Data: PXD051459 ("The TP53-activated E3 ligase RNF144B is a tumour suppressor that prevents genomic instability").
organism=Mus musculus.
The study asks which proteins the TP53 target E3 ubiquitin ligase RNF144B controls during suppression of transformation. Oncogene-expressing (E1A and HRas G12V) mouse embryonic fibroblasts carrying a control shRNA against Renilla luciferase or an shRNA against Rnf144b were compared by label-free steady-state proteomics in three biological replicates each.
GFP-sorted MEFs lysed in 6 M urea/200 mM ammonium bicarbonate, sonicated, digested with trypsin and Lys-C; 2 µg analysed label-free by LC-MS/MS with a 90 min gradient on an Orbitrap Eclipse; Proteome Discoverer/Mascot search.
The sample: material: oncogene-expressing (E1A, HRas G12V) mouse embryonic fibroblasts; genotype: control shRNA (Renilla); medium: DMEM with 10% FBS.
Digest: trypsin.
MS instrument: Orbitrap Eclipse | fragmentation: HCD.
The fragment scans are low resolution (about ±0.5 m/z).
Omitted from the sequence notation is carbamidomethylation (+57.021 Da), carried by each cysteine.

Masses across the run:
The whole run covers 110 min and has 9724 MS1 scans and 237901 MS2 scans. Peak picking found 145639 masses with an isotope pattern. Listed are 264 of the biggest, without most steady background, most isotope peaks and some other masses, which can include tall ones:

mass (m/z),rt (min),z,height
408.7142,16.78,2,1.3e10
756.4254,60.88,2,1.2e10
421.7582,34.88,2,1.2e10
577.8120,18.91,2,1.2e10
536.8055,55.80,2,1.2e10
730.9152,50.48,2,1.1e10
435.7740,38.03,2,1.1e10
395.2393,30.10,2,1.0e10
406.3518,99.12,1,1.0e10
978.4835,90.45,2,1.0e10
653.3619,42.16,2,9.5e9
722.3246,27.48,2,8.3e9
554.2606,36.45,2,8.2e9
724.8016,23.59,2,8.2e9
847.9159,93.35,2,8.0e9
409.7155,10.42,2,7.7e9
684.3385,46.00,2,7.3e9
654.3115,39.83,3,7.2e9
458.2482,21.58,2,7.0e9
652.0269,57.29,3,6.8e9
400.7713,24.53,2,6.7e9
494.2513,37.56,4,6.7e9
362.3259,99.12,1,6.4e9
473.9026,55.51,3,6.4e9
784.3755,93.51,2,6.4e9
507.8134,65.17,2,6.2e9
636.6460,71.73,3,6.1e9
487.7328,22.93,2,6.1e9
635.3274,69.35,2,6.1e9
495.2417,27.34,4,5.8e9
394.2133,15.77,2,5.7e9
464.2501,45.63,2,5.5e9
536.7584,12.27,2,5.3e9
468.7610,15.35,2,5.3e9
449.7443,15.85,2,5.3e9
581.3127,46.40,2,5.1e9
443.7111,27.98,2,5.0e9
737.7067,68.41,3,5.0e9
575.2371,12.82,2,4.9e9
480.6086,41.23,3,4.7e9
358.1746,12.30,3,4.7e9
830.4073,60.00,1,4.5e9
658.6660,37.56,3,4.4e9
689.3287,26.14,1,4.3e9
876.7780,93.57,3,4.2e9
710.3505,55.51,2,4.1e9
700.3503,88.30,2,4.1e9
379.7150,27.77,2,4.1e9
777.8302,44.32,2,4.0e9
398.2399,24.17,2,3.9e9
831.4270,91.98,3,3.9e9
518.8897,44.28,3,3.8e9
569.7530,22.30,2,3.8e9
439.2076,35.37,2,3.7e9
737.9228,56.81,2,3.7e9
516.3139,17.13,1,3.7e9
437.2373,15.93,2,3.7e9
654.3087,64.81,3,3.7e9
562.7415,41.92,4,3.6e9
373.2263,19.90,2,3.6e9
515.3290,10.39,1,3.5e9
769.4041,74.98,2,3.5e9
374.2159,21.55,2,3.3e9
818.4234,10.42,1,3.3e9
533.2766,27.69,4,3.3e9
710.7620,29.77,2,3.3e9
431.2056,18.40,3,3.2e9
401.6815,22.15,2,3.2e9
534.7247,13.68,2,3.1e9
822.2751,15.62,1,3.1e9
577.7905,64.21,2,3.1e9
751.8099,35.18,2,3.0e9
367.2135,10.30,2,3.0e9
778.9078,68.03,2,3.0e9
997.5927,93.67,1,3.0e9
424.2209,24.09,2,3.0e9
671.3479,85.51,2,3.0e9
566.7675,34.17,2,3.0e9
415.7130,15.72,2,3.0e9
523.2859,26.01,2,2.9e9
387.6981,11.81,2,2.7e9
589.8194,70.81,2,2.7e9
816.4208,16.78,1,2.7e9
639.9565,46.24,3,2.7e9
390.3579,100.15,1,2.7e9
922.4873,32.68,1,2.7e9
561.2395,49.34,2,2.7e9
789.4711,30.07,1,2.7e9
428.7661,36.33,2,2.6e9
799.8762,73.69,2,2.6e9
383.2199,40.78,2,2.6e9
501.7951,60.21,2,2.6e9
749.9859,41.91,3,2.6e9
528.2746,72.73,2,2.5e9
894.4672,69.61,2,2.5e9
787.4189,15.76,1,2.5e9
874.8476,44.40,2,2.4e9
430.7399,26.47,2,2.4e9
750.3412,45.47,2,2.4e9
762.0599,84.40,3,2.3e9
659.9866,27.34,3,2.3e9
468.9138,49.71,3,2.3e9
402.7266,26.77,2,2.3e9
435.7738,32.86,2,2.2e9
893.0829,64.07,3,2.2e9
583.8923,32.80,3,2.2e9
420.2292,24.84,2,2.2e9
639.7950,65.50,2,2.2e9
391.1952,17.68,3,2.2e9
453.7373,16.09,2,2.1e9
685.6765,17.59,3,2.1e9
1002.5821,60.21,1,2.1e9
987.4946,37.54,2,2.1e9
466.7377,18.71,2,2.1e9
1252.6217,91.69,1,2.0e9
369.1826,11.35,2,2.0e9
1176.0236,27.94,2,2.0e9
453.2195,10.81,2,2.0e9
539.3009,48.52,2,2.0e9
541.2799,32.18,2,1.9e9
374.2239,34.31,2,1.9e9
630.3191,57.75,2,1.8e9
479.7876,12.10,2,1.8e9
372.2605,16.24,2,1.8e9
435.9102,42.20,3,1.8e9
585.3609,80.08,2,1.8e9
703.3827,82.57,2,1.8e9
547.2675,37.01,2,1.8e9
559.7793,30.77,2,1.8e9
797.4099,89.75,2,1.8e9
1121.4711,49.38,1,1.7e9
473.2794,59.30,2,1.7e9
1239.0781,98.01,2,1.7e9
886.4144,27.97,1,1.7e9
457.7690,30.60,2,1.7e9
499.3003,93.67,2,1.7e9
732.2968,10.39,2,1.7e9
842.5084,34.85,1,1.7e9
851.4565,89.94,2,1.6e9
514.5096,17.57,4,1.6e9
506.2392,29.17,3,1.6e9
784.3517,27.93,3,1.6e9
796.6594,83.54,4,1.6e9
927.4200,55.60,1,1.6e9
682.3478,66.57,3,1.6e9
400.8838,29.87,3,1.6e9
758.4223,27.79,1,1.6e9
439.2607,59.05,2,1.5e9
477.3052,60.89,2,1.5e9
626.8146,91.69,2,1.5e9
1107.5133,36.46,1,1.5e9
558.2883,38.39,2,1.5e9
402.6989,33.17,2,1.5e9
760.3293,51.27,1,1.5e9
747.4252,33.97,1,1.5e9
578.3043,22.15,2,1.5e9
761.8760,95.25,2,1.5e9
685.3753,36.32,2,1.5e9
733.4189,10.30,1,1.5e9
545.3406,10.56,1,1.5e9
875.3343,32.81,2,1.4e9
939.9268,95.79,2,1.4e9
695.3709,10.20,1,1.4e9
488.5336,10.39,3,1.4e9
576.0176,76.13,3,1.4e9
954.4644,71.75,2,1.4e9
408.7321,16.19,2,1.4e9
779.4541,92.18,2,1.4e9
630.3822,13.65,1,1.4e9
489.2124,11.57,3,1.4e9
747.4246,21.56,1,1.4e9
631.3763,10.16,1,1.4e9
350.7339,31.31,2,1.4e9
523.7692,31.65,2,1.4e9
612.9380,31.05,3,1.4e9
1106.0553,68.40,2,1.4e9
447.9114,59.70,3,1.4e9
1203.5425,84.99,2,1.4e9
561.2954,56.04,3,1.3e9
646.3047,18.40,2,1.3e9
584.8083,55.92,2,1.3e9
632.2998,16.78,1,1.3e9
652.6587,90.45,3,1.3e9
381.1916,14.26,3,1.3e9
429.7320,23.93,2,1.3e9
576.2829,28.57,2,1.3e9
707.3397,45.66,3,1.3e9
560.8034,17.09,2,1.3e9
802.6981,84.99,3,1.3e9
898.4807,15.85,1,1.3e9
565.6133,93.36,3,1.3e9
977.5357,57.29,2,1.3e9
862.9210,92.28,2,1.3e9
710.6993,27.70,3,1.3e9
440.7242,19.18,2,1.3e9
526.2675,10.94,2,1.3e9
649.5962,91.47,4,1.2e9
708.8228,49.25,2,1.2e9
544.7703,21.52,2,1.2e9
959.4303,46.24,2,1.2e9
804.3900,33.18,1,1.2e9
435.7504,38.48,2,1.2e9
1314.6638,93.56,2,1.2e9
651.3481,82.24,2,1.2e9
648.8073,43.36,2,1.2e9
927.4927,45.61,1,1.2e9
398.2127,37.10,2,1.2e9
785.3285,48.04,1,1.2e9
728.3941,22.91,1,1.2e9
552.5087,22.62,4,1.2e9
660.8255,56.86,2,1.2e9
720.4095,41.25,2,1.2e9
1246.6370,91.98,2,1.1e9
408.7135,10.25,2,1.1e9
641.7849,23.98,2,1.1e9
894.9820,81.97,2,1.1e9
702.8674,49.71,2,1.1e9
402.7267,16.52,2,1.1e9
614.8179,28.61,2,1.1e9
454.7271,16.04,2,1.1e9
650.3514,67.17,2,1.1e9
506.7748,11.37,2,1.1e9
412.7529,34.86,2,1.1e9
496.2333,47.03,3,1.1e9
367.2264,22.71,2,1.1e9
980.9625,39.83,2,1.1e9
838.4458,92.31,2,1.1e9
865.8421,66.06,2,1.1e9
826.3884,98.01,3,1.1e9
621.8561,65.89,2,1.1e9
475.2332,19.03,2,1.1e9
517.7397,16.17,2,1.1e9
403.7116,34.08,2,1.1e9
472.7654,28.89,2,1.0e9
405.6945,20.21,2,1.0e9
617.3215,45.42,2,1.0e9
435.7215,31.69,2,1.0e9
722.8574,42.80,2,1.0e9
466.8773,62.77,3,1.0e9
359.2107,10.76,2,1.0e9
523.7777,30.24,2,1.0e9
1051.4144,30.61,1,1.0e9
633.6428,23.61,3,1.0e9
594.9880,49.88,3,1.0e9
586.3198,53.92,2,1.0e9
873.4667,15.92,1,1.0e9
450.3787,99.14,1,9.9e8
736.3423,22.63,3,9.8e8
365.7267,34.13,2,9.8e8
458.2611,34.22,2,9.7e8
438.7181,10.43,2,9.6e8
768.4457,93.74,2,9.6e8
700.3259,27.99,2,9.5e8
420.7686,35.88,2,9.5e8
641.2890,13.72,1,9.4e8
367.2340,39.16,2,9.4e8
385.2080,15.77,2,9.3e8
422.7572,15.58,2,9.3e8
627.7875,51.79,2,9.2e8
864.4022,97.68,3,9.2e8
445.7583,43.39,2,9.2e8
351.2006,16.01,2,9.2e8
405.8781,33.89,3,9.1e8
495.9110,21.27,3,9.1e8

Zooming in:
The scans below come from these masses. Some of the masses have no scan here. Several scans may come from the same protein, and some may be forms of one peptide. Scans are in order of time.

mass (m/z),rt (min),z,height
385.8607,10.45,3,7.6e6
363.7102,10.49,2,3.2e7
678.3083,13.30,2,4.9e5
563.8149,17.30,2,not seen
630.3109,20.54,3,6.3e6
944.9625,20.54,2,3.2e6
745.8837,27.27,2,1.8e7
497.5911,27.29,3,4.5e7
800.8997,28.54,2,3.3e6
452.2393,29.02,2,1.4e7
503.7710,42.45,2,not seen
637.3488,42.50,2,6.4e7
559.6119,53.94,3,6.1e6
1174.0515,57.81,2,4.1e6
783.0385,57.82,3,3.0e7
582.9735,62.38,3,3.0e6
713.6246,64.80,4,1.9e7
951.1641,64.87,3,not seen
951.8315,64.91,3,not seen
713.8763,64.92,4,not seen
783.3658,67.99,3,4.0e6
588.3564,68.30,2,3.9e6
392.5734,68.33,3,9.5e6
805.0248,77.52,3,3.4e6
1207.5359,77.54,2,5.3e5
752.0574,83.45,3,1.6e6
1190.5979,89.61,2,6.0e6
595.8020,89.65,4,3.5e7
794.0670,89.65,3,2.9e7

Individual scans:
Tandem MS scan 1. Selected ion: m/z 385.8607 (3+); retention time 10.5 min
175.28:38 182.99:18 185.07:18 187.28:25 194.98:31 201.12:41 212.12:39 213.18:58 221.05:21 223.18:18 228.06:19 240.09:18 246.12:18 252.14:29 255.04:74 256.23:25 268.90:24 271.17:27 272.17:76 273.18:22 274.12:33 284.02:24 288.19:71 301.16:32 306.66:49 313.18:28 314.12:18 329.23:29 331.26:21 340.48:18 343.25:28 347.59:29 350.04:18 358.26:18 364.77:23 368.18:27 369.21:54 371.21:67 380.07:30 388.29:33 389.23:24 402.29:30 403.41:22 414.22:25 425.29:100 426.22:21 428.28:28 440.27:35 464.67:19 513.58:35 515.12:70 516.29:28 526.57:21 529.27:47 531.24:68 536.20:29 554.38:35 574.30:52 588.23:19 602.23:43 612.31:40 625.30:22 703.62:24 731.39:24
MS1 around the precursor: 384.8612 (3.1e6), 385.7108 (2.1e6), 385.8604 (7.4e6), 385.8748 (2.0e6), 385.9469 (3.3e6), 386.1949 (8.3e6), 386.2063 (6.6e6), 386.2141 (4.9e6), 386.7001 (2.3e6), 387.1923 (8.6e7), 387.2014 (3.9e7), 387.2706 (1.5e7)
Peak assignments:
| m/z | ion |
|---|---|
| 271.17 | y2-NH3 |
| 272.17 | b2 |
| 288.19 | y2 |
| 313.18 | y5 2+ |
| 343.25 | a3 |
| 371.21 | b3 |
| 380.07 | prec-H2O 3+ |
| 425.29 | y3 |
| 426.22 | y3 isotope |
| 531.24 | b4 |
| 554.38 | y4 |
| 602.23 | b5 |
| 625.30 | y5 |
| 731.39 | b6 |
Best match: DRVCAEHLR 99%
Source protein: Interferon-induced helicase C domain-containing protein 1 (Ifih1, Q8R5F7)

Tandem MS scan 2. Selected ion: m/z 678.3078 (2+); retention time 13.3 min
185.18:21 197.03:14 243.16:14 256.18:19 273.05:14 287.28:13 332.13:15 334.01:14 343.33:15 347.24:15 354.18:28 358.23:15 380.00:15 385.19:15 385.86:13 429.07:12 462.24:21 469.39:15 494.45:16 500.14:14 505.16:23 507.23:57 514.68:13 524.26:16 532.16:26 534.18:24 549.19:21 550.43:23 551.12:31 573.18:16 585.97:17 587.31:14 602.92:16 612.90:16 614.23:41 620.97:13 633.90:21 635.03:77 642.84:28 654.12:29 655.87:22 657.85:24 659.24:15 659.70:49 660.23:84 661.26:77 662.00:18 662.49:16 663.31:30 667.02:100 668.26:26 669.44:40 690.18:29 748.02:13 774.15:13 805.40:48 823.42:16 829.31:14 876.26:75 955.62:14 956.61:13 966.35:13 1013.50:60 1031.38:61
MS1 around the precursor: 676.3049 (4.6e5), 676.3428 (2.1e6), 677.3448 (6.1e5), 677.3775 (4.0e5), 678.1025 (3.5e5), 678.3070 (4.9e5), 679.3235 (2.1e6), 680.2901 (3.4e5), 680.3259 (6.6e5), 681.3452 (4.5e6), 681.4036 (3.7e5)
Peak assignments:
| m/z | ion |
|---|---|
| 256.18 | b3 |
| 505.16 | y4 |
| 507.23 | y9 2+ |
| 551.12 | b6 |
| 635.03 | y12 2+ |
| 669.44 | prec-H2O 2+ |
| 690.18 | y6 |
| 805.40 | y7 |
| 876.26 | y8 |
| 1013.50 | y9 |
Best match: SPASHADGQSGWR 99%
Source protein: Transcriptional repressor NF-X1 (Nfx1, B1AY10)

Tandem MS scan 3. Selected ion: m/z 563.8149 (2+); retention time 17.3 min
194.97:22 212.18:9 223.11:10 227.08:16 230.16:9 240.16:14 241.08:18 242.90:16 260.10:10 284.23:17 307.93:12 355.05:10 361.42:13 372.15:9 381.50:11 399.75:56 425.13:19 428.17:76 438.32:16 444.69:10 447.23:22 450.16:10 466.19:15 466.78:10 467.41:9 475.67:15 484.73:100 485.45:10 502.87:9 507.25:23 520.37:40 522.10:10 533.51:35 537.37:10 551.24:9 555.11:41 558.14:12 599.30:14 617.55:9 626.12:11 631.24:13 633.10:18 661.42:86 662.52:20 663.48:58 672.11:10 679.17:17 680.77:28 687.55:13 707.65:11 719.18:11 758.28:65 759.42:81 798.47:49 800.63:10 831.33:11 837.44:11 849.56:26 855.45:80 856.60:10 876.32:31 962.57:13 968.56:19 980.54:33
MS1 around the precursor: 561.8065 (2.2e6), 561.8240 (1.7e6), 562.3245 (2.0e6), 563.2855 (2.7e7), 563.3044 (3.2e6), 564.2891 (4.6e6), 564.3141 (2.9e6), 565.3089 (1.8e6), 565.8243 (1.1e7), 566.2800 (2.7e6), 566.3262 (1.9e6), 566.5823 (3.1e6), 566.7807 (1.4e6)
Peak assignments:
| m/z | ion |
|---|---|
| 260.10 | y2 |
| 399.75 | y7 2+ |
| 428.17 | y8 2+ |
| 466.19 | b5 |
| 484.73 | y9 2+ |
| 520.37 | y10 2+ |
| 537.37 | a6 |
| 555.11 | prec-H2O 2+ |
| 661.42 | y6 |
| 662.52 | y6 isotope |
| 798.47 | y7 |
| 837.44 | y8-H2O |
| 855.45 | y8 |
| 856.60 | y8 isotope |
| 962.57 | b10-H2O |
| 968.56 | y9 |
| 980.54 | b10 |
Best match: SALGHVNSTIK 99%
Source protein: Reticulon-4 (Rtn4, Q99P72)

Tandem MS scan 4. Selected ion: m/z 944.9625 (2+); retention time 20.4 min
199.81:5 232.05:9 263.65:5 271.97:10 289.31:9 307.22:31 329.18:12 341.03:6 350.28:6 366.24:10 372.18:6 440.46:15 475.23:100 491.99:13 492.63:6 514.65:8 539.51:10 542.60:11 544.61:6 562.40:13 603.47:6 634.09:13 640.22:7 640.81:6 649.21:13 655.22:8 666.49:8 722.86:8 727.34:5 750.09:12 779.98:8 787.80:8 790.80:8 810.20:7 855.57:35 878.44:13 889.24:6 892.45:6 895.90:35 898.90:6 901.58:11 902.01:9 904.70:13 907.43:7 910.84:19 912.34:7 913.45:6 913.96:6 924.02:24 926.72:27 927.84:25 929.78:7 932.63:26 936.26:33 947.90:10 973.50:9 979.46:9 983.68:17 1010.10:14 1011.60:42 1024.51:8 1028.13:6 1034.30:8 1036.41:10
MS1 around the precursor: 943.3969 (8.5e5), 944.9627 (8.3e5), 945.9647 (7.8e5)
Peak assignments:
| m/z | ion |
|---|---|
| 289.31 | y2-H2O |
| 307.22 | y2 |
| 440.46 | b4 |
| 475.23 | y4 |
| 539.51 | b5 |
| 562.40 | y5 |
| 640.22 | b6 |
| 649.21 | y6 |
| 727.34 | b7 |
| 855.57 | b8 |
| 878.44 | y8 |
| 912.34 | b9 |
| 936.26 | prec-H2O 2+ |
| 1011.60 | b10 |
Best match: RGPEVTSQGVQTSSPACK 99%
Source protein: Ataxin-2 (Atxn2, O70305)

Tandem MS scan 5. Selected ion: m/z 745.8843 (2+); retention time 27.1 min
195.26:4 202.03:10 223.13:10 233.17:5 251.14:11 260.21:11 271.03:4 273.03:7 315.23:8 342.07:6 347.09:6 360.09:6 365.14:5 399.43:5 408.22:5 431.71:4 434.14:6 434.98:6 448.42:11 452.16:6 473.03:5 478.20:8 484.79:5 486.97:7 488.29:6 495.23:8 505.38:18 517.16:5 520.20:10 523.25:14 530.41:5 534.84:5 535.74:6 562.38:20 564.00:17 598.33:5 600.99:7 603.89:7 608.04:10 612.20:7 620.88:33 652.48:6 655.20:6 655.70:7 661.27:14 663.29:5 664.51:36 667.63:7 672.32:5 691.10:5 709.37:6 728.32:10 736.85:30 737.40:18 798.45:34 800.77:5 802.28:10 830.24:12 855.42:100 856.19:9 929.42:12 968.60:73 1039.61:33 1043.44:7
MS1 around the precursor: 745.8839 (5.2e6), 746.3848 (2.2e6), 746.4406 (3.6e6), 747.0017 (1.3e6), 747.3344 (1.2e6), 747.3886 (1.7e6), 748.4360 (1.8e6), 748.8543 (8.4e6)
Against scan 3, this peptide measures about 364.14 Da heavier. Shared peaks include scan 3's y2, y6, y7, y8, y9, y9 2+ and y10 2+.
Peak assignments:
| m/z | ion |
|---|---|
| 223.13 | a2 |
| 233.17 | b2-H2O |
| 251.14 | b2 |
| 260.21 | y2 |
| 347.09 | b3-H2O |
| 365.14 | b3 |
| 434.14 | b4-H2O |
| 448.42 | y4 |
| 452.16 | b4 |
| 484.79 | y9 2+ |
| 495.23 | a5 |
| 520.20 | y10 2+ |
| 523.25 | b5 |
| 562.38 | y5 |
| 564.00 | y11 2+ |
| 620.88 | y12 2+ |
| 661.27 | y6 |
| 664.51 | y13 2+ |
| 736.85 | prec-H2O 2+ |
| 798.45 | y7 |
| 855.42 | y8 |
| 929.42 | b9 |
| 968.60 | y9 |
| 1039.61 | y10 |
| 1043.44 | b10 |
Best match: YSNSALGHVNSTIK 99%
Source protein: Reticulon-4 (Rtn4, Q99P72)

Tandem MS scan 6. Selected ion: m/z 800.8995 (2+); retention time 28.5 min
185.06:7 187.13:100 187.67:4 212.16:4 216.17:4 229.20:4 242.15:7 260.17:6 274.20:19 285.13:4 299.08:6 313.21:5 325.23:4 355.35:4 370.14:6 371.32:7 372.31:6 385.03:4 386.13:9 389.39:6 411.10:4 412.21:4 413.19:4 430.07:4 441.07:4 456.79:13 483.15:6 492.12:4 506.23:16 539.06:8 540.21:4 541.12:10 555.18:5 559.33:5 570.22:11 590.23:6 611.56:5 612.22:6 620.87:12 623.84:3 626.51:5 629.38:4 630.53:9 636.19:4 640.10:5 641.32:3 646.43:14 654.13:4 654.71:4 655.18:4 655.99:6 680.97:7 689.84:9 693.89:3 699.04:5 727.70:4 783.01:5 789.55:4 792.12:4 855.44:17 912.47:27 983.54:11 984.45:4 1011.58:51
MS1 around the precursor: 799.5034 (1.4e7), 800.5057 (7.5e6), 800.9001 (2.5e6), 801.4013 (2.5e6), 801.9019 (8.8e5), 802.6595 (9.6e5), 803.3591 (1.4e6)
Relative to scan 4, this peptide measures about 288.13 Da lighter. The peaks in common include scan 4's b8, b9 and b10. Shifted by that mass: scan 4's y4 to 187.13 (y2 here), y5 to 274.20 (y3 here), y8 to 590.23 (y6 here).
Peak assignments:
| m/z | ion |
|---|---|
| 187.13 | y2 |
| 274.20 | y3 |
| 412.21 | a4 |
| 456.79 | b9 2+ |
| 506.23 | b10 2+ |
| 570.22 | b11 2+ |
| 590.23 | y6 |
| 620.87 | b12 2+ |
| 855.44 | b8 |
| 912.47 | b9 |
| 983.54 | a10 |
| 1011.58 | b10 |
Best match: RGPEVTSQGVQTSSPA 99%
Source protein: Ataxin-2 (Atxn2, O70305)

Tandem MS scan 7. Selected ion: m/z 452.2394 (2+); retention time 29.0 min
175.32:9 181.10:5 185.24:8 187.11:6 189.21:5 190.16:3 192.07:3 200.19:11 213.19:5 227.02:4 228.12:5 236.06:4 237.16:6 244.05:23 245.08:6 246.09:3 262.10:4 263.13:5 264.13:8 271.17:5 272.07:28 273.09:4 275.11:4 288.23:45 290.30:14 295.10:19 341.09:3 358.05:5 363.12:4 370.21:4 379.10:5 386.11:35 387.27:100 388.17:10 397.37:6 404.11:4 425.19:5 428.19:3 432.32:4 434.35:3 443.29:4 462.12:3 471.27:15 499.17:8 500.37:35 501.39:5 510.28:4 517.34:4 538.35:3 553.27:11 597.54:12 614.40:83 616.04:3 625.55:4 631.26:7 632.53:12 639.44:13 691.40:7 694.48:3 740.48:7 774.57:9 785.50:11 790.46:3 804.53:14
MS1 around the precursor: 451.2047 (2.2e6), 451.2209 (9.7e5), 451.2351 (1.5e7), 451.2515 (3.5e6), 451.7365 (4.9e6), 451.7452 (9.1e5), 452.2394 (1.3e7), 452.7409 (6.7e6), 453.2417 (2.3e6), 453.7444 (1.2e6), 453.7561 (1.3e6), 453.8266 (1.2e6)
Peak assignments:
| m/z | ion |
|---|---|
| 175.32 | y1 |
| 262.10 | a2 |
| 271.17 | y2-NH3 |
| 272.07 | b2-H2O |
| 288.23 | y2 |
| 290.30 | b2 |
| 386.11 | b3-H2O |
| 387.27 | y3 |
| 388.17 | y3 isotope |
| 404.11 | b3 |
| 499.17 | b4-H2O |
| 500.37 | y4 |
| 501.39 | y4 isotope |
| 517.34 | b4 |
| 614.40 | y5 |
| 774.57 | y6 |
Best match: ECNIVIR 99%
Source protein: Interferon-induced helicase C domain-containing protein 1 (Ifih1, Q8R5F7)

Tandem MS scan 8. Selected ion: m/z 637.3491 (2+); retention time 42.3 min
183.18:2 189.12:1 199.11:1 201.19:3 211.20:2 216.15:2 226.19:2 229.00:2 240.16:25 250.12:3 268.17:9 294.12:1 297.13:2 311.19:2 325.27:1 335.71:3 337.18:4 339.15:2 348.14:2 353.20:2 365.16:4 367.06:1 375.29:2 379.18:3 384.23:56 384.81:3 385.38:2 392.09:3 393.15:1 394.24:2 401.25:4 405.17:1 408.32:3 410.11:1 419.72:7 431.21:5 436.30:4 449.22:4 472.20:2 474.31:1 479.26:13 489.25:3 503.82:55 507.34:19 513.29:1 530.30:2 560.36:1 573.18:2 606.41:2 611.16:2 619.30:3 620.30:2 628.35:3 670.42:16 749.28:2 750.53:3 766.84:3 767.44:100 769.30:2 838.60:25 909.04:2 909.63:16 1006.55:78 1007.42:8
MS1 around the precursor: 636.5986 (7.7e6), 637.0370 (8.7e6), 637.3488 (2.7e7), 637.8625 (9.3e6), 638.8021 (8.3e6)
Peak assignments:
| m/z | ion |
|---|---|
| 240.16 | a3 |
| 250.12 | b3-H2O |
| 268.17 | b3 |
| 335.71 | y6 2+ |
| 337.18 | a4 |
| 365.16 | b4 |
| 384.23 | y7 2+ or y3-NH3 |
| 401.25 | y3 |
| 408.32 | a5 |
| 419.72 | y8 2+ |
| 436.30 | b5 |
| 479.26 | a6 |
| 489.25 | b6-H2O |
| 503.82 | y10 2+ |
| 507.34 | b6 |
| 628.35 | prec-H2O 2+ |
| 670.42 | y6 |
| 767.44 | y7 |
| 838.60 | y8 |
| 909.63 | y9 |
| 1006.55 | y10 |
| 1007.42 | y10 isotope |
Best match: GPLPAAPPTAPER 99%
Source protein: Reticulon-4 (Rtn4, Q99P72)

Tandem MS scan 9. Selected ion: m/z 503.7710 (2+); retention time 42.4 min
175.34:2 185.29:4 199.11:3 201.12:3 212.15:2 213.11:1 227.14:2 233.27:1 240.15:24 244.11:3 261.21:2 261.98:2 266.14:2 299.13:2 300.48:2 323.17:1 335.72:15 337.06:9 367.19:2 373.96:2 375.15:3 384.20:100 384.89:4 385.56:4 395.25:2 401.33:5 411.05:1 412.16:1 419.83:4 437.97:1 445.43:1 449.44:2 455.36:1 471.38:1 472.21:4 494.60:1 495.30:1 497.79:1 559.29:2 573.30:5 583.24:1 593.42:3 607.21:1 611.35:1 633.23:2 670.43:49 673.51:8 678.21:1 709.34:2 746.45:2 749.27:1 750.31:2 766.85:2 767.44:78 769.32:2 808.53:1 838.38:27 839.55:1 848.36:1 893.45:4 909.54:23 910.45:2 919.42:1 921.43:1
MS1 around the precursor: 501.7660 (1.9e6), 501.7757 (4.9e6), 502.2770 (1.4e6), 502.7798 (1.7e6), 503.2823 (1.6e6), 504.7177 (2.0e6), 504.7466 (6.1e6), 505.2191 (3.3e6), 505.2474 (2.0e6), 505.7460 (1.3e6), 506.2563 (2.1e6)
Compared with scan 8, this peptide measures about 267.16 Da lighter. Recurring here: that scan's y3, y6, y6 2+, y7, y8, y8 2+ and y9. Moved by the same mass: scan 8's b6 to 240.15 (b3 here).
Peak assignments:
| m/z | ion |
|---|---|
| 240.15 | b3 |
| 335.72 | y6 2+ |
| 337.06 | b4 |
| 384.20 | y7 2+ |
| 401.33 | y3 |
| 419.83 | y8 2+ |
| 472.21 | y4 |
| 573.30 | y5 |
| 670.43 | y6 |
| 767.44 | y7 |
| 838.38 | y8 |
| 839.55 | y8 isotope |
| 909.54 | y9 |
| 910.45 | y9 isotope |
Best match: PAAPPTAPER 99%
Source protein: Reticulon-4 (Rtn4, Q99P72)

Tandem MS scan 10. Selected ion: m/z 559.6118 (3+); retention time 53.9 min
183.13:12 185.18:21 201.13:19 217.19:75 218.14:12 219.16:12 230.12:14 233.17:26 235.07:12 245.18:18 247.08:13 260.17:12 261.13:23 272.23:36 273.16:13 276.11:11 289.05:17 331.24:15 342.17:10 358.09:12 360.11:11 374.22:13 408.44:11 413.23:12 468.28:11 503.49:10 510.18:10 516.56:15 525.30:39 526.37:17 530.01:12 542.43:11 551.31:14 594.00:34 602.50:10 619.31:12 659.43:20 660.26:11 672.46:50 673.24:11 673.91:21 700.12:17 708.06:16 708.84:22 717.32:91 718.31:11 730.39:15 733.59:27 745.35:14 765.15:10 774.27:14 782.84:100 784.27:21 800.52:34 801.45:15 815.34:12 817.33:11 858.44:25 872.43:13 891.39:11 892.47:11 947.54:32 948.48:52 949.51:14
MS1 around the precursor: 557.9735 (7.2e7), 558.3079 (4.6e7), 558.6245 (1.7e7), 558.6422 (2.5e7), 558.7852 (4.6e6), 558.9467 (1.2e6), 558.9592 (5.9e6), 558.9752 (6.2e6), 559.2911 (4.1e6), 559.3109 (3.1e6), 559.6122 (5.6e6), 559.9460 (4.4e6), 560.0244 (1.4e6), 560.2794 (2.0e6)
Peak assignments:
| m/z | ion |
|---|---|
| 217.19 | a2 |
| 245.18 | b2 |
| 260.17 | y2 |
| 331.24 | y3 |
| 342.17 | b3-H2O |
| 360.11 | b3 |
| 468.28 | y4 |
| 503.49 | b8 2+ |
| 525.30 | y5 |
| 526.37 | y5 isotope |
| 602.50 | y10 2+ |
| 659.43 | y11 2+ |
| 672.46 | y6 |
| 673.91 | b11 2+ |
| 717.32 | y12 2+ |
| 730.39 | b6 |
| 782.84 | y13 2+ |
| 800.52 | y7 |
| 801.45 | y7 isotope |
| 947.54 | y8 |
Best match: LMDNQQFQFGHALK 99%
Source protein: Alkyldihydroxyacetonephosphate synthase, peroxisomal (Agps, Q8C0I1)

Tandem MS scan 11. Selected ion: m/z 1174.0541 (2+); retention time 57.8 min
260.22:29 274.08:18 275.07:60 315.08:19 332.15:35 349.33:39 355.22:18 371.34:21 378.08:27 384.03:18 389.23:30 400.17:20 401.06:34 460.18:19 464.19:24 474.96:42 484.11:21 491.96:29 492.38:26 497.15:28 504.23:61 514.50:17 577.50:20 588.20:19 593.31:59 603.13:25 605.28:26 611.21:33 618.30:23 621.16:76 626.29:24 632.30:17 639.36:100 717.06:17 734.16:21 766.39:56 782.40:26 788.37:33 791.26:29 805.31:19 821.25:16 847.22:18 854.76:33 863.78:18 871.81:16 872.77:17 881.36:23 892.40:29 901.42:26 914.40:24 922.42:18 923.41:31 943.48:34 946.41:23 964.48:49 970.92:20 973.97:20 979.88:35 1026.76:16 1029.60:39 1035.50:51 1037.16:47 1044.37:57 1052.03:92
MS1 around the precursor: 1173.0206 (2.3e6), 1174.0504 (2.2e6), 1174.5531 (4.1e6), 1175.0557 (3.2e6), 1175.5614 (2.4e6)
Peak assignments:
| m/z | ion |
|---|---|
| 260.22 | y2 |
| 275.07 | b2 |
| 315.08 | b3-NH3 |
| 332.15 | b3 |
| 464.19 | a4 |
| 588.20 | b5-NH3 |
| 605.28 | b5 |
| 632.30 | y5 |
| 734.16 | b6 |
| 788.37 | y6 |
| 805.31 | b7 |
| 892.40 | b8 |
| 901.42 | y7 |
| 1029.60 | y8 |
| 1037.16 | y18 2+ |
Best match: NCGCLEASPSLEQLREENLK 98%
Source protein: Arginine--tRNA ligase, cytoplasmic (Rars1, Q9D0I9)

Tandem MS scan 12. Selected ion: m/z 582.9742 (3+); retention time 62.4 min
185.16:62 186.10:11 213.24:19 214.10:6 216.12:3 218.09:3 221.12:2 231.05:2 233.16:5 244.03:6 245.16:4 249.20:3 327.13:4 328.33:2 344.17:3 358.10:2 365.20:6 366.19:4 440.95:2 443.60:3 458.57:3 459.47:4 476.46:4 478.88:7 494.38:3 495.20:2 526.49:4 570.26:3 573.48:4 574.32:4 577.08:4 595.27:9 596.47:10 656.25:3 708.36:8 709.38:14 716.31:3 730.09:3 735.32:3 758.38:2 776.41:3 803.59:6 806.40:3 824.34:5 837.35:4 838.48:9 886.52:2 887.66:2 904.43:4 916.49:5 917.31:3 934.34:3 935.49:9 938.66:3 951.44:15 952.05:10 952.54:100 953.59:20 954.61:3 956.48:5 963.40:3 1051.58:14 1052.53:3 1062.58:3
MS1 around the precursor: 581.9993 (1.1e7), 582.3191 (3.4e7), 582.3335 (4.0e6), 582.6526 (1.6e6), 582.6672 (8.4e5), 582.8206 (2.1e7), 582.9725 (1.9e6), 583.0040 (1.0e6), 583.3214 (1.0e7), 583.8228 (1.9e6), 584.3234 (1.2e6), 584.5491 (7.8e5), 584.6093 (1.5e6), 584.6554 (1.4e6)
Peak assignments: none made
Best match: not identified

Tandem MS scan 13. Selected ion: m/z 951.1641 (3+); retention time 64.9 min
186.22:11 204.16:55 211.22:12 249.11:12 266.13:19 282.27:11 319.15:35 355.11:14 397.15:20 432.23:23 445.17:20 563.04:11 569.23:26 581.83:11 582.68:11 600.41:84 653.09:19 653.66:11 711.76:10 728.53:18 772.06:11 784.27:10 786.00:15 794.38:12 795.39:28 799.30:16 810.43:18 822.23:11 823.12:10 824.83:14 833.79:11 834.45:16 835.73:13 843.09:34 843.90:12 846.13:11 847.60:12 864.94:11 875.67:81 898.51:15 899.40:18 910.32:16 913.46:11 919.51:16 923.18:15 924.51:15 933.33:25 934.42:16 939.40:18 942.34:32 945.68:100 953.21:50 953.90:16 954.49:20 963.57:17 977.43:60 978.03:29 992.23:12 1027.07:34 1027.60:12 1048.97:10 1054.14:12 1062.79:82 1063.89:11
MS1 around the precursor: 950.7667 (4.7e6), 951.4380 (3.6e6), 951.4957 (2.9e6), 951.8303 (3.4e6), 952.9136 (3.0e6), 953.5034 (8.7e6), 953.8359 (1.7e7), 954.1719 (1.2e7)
Peak assignments:
| m/z | ion |
|---|---|
| 204.16 | y2 |
| 319.15 | y3 |
| 432.23 | y4 |
| 569.23 | b5 |
| 600.41 | y6 |
| 728.53 | y7 |
| 795.39 | b7 |
| 843.09 | y15-H2O 2+ |
| 847.60 | b14 2+ |
| 898.51 | y9 |
| 913.46 | b15 2+ |
| 977.43 | b16 2+ |
| 1027.07 | b17 2+ |
| 1027.60 | y10 |
| 1062.79 | b18 2+ |
Best match: RVSPEPELQLRPYQMEVAQPALDGK 99%
Source protein: Interferon-induced helicase C domain-containing protein 1 (Ifih1, Q8R5F7)

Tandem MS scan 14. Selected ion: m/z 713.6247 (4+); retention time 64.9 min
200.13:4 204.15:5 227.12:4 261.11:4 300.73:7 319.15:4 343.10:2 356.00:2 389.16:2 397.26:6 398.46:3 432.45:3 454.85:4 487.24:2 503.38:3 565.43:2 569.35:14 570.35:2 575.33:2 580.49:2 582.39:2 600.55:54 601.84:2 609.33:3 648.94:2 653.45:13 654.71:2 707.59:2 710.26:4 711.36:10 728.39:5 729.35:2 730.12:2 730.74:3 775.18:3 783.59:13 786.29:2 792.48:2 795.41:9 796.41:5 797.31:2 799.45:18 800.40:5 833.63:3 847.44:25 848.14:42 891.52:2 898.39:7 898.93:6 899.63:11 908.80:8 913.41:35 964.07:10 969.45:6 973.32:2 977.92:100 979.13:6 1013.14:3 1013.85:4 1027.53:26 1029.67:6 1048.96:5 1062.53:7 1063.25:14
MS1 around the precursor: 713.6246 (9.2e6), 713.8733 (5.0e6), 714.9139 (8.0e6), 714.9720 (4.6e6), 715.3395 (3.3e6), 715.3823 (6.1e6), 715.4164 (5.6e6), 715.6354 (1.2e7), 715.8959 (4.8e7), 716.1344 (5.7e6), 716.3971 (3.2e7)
The same neutral mass as scan 13, in a different charge state and at about the same time. Shared peaks include that scan's b18 2+, y2, y3, y4, y6, y7, y9 and y10.
Peak assignments:
| m/z | ion |
|---|---|
| 204.15 | y2 |
| 319.15 | y3 |
| 432.45 | y4 |
| 503.38 | y5 |
| 569.35 | b5 |
| 570.35 | b5 isotope |
| 582.39 | y6-H2O |
| 600.55 | y6 |
| 653.45 | b11 2+ |
| 711.36 | y7-NH3 |
| 728.39 | y7 |
| 729.35 | y7 isotope |
| 783.59 | b13 2+ |
| 795.41 | b7 |
| 796.41 | b7 isotope |
| 799.45 | y8 |
| 800.40 | y8 isotope |
| 847.44 | b14 2+ |
| 898.39 | y9 |
| 899.63 | y16-H2O 2+ or y24 3+ |
| 913.41 | b15 2+ |
| 977.92 | b16 2+ |
| 1027.53 | y10 |
| 1062.53 | b18 2+ |
Best match: RVSPEPELQLRPYQMEVAQPALDGK 99%
Source protein: Interferon-induced helicase C domain-containing protein 1 (Ifih1, Q8R5F7)

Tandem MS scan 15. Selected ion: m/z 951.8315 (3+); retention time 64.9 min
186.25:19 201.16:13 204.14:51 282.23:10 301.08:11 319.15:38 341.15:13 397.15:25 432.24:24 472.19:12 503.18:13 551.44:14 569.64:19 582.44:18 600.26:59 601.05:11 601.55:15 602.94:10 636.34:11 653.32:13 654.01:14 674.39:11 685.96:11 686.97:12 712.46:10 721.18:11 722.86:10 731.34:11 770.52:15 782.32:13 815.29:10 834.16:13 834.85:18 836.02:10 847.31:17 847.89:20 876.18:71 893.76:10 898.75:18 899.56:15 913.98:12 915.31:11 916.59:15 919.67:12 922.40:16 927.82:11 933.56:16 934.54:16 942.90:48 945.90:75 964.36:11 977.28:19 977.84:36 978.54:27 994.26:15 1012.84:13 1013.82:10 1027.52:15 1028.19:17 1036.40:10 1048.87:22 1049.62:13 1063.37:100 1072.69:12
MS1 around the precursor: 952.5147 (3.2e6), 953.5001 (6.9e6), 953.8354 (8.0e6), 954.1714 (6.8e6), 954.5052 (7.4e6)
Peak assignments:
| m/z | ion |
|---|---|
| 204.14 | y2 |
| 319.15 | y3 |
| 432.24 | y4 |
| 503.18 | y5 |
| 600.26 | y6 |
| 653.32 | b11 2+ |
| 977.84 | b16 2+ |
| 1027.52 | y10 |
Best match: RVSPEPELQLRPYQMEVAQPALDGK via the M+2 peak 85%
Source protein: Interferon-induced helicase C domain-containing protein 1 (Ifih1, Q8R5F7)

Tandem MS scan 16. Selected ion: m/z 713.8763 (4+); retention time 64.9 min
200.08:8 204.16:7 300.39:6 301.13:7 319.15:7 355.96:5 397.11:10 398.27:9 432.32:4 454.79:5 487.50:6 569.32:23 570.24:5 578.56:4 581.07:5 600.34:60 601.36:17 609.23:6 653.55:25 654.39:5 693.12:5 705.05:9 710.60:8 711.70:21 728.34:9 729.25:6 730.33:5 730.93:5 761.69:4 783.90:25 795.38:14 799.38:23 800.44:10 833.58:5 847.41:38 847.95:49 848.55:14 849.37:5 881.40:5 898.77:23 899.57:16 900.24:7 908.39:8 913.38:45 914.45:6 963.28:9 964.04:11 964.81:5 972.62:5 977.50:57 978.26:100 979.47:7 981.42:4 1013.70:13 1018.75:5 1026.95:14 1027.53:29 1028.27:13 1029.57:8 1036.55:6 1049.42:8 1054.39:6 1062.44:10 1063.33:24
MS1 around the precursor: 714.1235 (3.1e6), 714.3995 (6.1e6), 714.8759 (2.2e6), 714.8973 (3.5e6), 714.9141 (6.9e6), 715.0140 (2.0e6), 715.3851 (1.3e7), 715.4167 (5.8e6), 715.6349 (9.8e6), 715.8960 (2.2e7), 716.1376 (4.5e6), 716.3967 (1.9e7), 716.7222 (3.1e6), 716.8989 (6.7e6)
Peak assignments:
| m/z | ion |
|---|---|
| 204.16 | y2 |
| 319.15 | y3 |
| 432.32 | y4 |
| 454.79 | b8 2+ |
| 569.32 | b5 |
| 570.24 | b5 isotope |
| 600.34 | y6 |
| 601.36 | y6 isotope |
| 653.55 | b11 2+ |
| 728.34 | y7 |
| 783.90 | b13 2+ or b20 3+ |
| 795.38 | b7 |
| 799.38 | y8 |
| 800.44 | y8 isotope |
| 847.95 | b14 2+ |
| 908.39 | b8 or y16 2+ |
| 913.38 | b15 2+ |
| 972.62 | y17 2+ |
| 977.50 | b16 2+ |
| 1026.95 | b17 2+ |
| 1027.53 | y10 |
| 1036.55 | b9 |
| 1062.44 | b18 2+ |
Best match: RVSPEPELQLRPYQMEVAQPALDGK via the M+1 peak 99%
Source protein: Interferon-induced helicase C domain-containing protein 1 (Ifih1, Q8R5F7)

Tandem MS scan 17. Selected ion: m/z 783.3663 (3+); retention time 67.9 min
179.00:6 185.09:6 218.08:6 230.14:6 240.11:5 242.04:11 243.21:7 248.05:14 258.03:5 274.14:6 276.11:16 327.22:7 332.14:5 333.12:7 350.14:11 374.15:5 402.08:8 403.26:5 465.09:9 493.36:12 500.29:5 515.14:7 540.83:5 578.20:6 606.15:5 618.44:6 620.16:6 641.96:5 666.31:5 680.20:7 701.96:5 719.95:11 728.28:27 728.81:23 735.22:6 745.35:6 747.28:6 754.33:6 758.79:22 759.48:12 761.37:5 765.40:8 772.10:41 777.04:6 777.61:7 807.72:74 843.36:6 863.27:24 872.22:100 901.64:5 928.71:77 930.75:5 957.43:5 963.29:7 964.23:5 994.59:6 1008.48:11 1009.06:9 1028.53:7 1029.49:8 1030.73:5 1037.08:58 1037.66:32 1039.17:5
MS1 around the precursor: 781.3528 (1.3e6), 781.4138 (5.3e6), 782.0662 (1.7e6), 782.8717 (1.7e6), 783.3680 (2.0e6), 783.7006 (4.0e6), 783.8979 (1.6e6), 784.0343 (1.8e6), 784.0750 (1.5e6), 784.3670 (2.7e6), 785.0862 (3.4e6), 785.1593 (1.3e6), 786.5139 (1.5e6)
Relative to scan 11, the neutral mass is about 0.98 Da heavier. Shared peaks include scan 11's y7, y8 and y18 2+.
Peak assignments:
| m/z | ion |
|---|---|
| 248.05 | a2 |
| 276.11 | b2 |
| 333.12 | b3 |
| 374.15 | y3 |
| 465.09 | a4 |
| 493.36 | b4 |
| 606.15 | b5 |
| 728.28 | y12 2+ |
| 735.22 | b6 |
| 772.10 | y13 2+ |
| 807.72 | y14 2+ |
| 872.22 | y15 2+ |
| 901.64 | y7 |
| 928.71 | y16 2+ |
| 1008.48 | y17 2+ |
| 1029.49 | y8 |
| 1037.08 | y18 2+ |
Best match: N[Deamidated]CGCLEASPSLEQLREENLK 99%
Source protein: Arginine--tRNA ligase, cytoplasmic (Rars1, Q9D0I9)

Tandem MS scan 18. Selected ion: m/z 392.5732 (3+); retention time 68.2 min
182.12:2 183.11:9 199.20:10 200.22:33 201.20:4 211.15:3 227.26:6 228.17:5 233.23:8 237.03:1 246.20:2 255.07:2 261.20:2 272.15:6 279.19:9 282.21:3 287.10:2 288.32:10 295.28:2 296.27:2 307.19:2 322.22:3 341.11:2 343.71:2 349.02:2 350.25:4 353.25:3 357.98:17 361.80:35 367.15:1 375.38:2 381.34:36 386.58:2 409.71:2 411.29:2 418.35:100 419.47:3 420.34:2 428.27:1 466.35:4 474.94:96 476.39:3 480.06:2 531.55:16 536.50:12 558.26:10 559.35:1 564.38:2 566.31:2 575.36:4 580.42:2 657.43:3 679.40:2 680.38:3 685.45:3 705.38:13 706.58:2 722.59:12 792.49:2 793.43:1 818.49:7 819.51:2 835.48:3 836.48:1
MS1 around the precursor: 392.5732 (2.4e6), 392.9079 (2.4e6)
Peak assignments:
| m/z | ion |
|---|---|
| 200.22 | a2 |
| 211.15 | b2-NH3 |
| 272.15 | y2 |
| 279.19 | y6 3+ or y4-H2O 2+ |
| 288.32 | y4 2+ |
| 361.80 | y5 2+ |
| 418.35 | y6 2+ |
| 474.94 | y7 2+ |
| 531.55 | y8 2+ |
| 558.26 | y4-NH3 |
| 559.35 | y4-NH3 isotope |
| 575.36 | y4 |
| 705.38 | y5-NH3 |
| 722.59 | y5 |
| 835.48 | y6 |
| 836.48 | y6 isotope |
Best match: NLILFFRPR 99%
Source protein: Interferon-induced helicase C domain-containing protein 1 (Ifih1, Q8R5F7)

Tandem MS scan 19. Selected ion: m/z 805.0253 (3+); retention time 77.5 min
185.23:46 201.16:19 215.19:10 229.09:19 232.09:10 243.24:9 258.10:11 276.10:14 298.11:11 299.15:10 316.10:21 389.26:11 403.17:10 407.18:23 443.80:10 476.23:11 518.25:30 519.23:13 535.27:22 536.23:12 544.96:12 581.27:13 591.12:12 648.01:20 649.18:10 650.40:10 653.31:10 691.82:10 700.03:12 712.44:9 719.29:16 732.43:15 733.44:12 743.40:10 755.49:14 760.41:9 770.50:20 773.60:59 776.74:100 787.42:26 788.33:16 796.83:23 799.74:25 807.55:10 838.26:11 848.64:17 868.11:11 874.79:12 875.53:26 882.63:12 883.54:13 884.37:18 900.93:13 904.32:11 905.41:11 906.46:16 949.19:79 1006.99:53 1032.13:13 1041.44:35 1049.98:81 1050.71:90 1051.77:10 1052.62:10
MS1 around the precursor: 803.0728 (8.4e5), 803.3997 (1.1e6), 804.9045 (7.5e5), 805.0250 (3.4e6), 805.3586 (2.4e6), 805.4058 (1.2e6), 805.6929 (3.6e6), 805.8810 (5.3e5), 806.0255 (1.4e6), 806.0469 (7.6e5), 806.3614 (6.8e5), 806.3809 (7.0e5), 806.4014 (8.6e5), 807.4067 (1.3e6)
Peak assignments:
| m/z | ion |
|---|---|
| 185.23 | b2 |
| 258.10 | y2-H2O |
| 276.10 | y2 |
| 298.11 | b3-H2O |
| 316.10 | b3 |
| 403.17 | b4 |
| 407.18 | y3 |
| 518.25 | b5 or y4-NH3 |
| 535.27 | y4 |
| 544.96 | b10 2+ |
| 719.29 | y6 |
| 883.54 | b15 2+ |
| 905.41 | y7 |
Best match: SPMSDFGTQHYEQWAIQMEK 99%
Source protein: Interferon-induced helicase C domain-containing protein 1 (Ifih1, Q8R5F7)

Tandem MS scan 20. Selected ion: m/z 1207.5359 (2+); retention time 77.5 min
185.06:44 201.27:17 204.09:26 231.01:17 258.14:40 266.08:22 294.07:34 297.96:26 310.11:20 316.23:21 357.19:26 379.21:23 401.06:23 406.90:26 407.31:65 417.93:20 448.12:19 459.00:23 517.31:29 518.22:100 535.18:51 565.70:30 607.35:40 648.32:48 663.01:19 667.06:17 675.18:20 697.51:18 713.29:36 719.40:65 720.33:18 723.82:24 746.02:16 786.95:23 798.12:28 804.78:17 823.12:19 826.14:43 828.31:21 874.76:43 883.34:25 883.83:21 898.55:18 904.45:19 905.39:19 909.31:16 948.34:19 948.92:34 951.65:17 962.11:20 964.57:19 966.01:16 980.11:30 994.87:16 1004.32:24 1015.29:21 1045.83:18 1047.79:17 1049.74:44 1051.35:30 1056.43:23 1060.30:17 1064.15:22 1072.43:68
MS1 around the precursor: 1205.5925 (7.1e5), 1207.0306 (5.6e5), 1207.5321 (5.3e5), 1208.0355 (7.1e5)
Peak assignments:
| m/z | ion |
|---|---|
| 185.06 | b2 |
| 258.14 | y2-H2O |
| 316.23 | b3 |
| 407.31 | y3 |
| 518.22 | b5 |
| 535.18 | y4 |
| 648.32 | y5 |
| 719.40 | y6 |
| 720.33 | y6 isotope |
| 905.39 | y7 |
| 948.92 | y15 2+ |
| 1049.74 | y17 2+ |
Best match: SPMSDFGTQHYEQWAIQMEK via the M+1 peak 98%
Source protein: Interferon-induced helicase C domain-containing protein 1 (Ifih1, Q8R5F7)

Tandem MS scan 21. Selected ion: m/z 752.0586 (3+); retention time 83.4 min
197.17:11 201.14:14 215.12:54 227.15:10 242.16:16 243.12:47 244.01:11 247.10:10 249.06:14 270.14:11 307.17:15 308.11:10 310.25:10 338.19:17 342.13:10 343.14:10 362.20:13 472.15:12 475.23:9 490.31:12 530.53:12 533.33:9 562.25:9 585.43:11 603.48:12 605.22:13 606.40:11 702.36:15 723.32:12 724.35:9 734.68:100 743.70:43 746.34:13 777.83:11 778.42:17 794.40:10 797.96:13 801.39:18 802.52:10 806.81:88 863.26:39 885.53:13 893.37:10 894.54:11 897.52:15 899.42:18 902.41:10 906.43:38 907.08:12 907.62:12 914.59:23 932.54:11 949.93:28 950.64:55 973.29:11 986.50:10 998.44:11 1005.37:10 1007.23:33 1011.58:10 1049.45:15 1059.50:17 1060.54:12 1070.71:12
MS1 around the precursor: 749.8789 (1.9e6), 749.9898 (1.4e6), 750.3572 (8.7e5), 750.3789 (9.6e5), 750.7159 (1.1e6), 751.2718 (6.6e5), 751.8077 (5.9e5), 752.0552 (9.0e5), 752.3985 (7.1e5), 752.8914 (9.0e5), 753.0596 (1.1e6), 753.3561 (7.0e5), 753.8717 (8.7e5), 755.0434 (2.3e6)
Peak assignments:
| m/z | ion |
|---|---|
| 215.12 | a2 |
| 243.12 | b2 |
| 307.17 | y2 |
| 338.19 | b3-H2O |
| 533.33 | y4 |
| 734.68 | y12 2+ |
| 746.34 | prec-H2O 3+ |
| 777.83 | y13 2+ |
| 806.81 | y14 2+ |
| 863.26 | y15 2+ |
| 899.42 | y7 |
| 906.43 | y16 2+ |
| 949.93 | y17 2+ |
| 1059.50 | y8 |
| 1060.54 | y8 isotope |
Best match: ELLSSLGSPVVLCHNDLLCK 99%
Source protein: Ethanolamine kinase 1 (Etnk1, Q9D4V0)

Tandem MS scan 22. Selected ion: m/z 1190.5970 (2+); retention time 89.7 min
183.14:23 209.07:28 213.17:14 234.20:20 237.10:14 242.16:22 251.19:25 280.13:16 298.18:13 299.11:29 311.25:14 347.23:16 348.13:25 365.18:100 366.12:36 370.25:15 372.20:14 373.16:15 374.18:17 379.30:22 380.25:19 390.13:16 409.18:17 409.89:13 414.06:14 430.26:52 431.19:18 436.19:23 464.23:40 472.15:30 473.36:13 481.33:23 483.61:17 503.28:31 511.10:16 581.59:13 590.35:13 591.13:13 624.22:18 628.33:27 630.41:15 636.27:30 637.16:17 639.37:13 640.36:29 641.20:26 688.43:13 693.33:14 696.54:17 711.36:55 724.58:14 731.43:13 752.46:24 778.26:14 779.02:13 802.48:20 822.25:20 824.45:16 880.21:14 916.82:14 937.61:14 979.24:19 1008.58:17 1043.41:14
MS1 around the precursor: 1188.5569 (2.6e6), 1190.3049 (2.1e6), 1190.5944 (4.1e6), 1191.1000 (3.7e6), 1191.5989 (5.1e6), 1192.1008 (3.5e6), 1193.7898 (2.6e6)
Peak assignments:
| m/z | ion |
|---|---|
| 347.23 | b3-H2O |
| 348.13 | b3-NH3 |
| 365.18 | b3 |
| 372.20 | y3-H2O |
| 373.16 | y3-NH3 |
| 390.13 | y3 |
| 436.19 | a4 |
| 464.23 | b4 |
| 503.28 | y4 |
| 636.27 | b6 |
| 640.36 | y5 |
| 693.33 | y6-H2O |
| 711.36 | y6 |
| 822.25 | b7 |
| 824.45 | y7 |
| 937.61 | y8 |
| 1008.58 | y18 2+ |
Best match: LNHVGDWGTQFGMLIAHLQDK 99%
Source protein: Arginine--tRNA ligase, cytoplasmic (Rars1, Q9D0I9)

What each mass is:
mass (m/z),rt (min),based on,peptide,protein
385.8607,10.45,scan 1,DRVCAEHLR,Ifih1
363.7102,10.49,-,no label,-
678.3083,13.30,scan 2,SPASHADGQSGWR,Nfx1
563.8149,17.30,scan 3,SALGHVNSTIK,Rtn4
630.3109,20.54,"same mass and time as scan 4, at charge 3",RGPEVTSQGVQTSSPACK,Atxn2
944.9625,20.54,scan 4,RGPEVTSQGVQTSSPACK,Atxn2
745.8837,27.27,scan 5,YSNSALGHVNSTIK,Rtn4
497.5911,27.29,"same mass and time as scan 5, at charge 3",YSNSALGHVNSTIK,Rtn4
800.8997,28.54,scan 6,RGPEVTSQGVQTSSPA,Atxn2
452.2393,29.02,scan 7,ECNIVIR,Ifih1
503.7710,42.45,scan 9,PAAPPTAPER,Rtn4
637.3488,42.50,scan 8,GPLPAAPPTAPER,Rtn4
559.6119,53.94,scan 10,LMDNQQFQFGHALK,Agps
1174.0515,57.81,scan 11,NCGCLEASPSLEQLREENLK,Rars1
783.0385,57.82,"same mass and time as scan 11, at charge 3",NCGCLEASPSLEQLREENLK,Rars1
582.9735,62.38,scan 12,no label,-
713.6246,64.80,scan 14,RVSPEPELQLRPYQMEVAQPALDGK,Ifih1
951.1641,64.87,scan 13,RVSPEPELQLRPYQMEVAQPALDGK,Ifih1
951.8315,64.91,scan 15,RVSPEPELQLRPYQMEVAQPALDGK via the M+2 peak,Ifih1
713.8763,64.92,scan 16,RVSPEPELQLRPYQMEVAQPALDGK via the M+1 peak,Ifih1
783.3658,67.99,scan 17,N[Deamidated]CGCLEASPSLEQLREENLK,Rars1
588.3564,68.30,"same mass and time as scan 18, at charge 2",NLILFFRPR,Ifih1
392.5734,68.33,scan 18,NLILFFRPR,Ifih1
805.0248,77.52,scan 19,SPMSDFGTQHYEQWAIQMEK,Ifih1
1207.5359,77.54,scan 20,SPMSDFGTQHYEQWAIQMEK via the M+1 peak,Ifih1
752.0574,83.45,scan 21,ELLSSLGSPVVLCHNDLLCK,Etnk1
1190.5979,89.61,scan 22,LNHVGDWGTQFGMLIAHLQDK,Rars1
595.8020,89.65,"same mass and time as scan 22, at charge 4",LNHVGDWGTQFGMLIAHLQDK,Rars1
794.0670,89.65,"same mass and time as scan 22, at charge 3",LNHVGDWGTQFGMLIAHLQDK,Rars1

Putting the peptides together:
- Scans 1, 7, 13, 14, 15, 16, 18, 19 and 20: 5 peptides of Interferon-induced helicase C domain-containing protein 1 (Ifih1, Q8R5F7). These scans cover residues 13-21, 300-324, 569-588, 598-606 and 800-806 of its 1025 residues.
- Scans 3, 5, 8 and 9: 4 peptides of Reticulon-4 (Rtn4, Q99P72). These scans cover residues 90-102 and 1061-1074 of its 1162 residues.
- Scans 4 and 6: 2 peptides of Ataxin-2 (Atxn2, O70305). These scans cover residues 847-864 of its 1285 residues.
- Scans 11, 17 and 22: 2 peptides of Arginine--tRNA ligase, cytoplasmic (Rars1, Q9D0I9). These scans cover residues 31-50 and 235-255 of its 660 residues.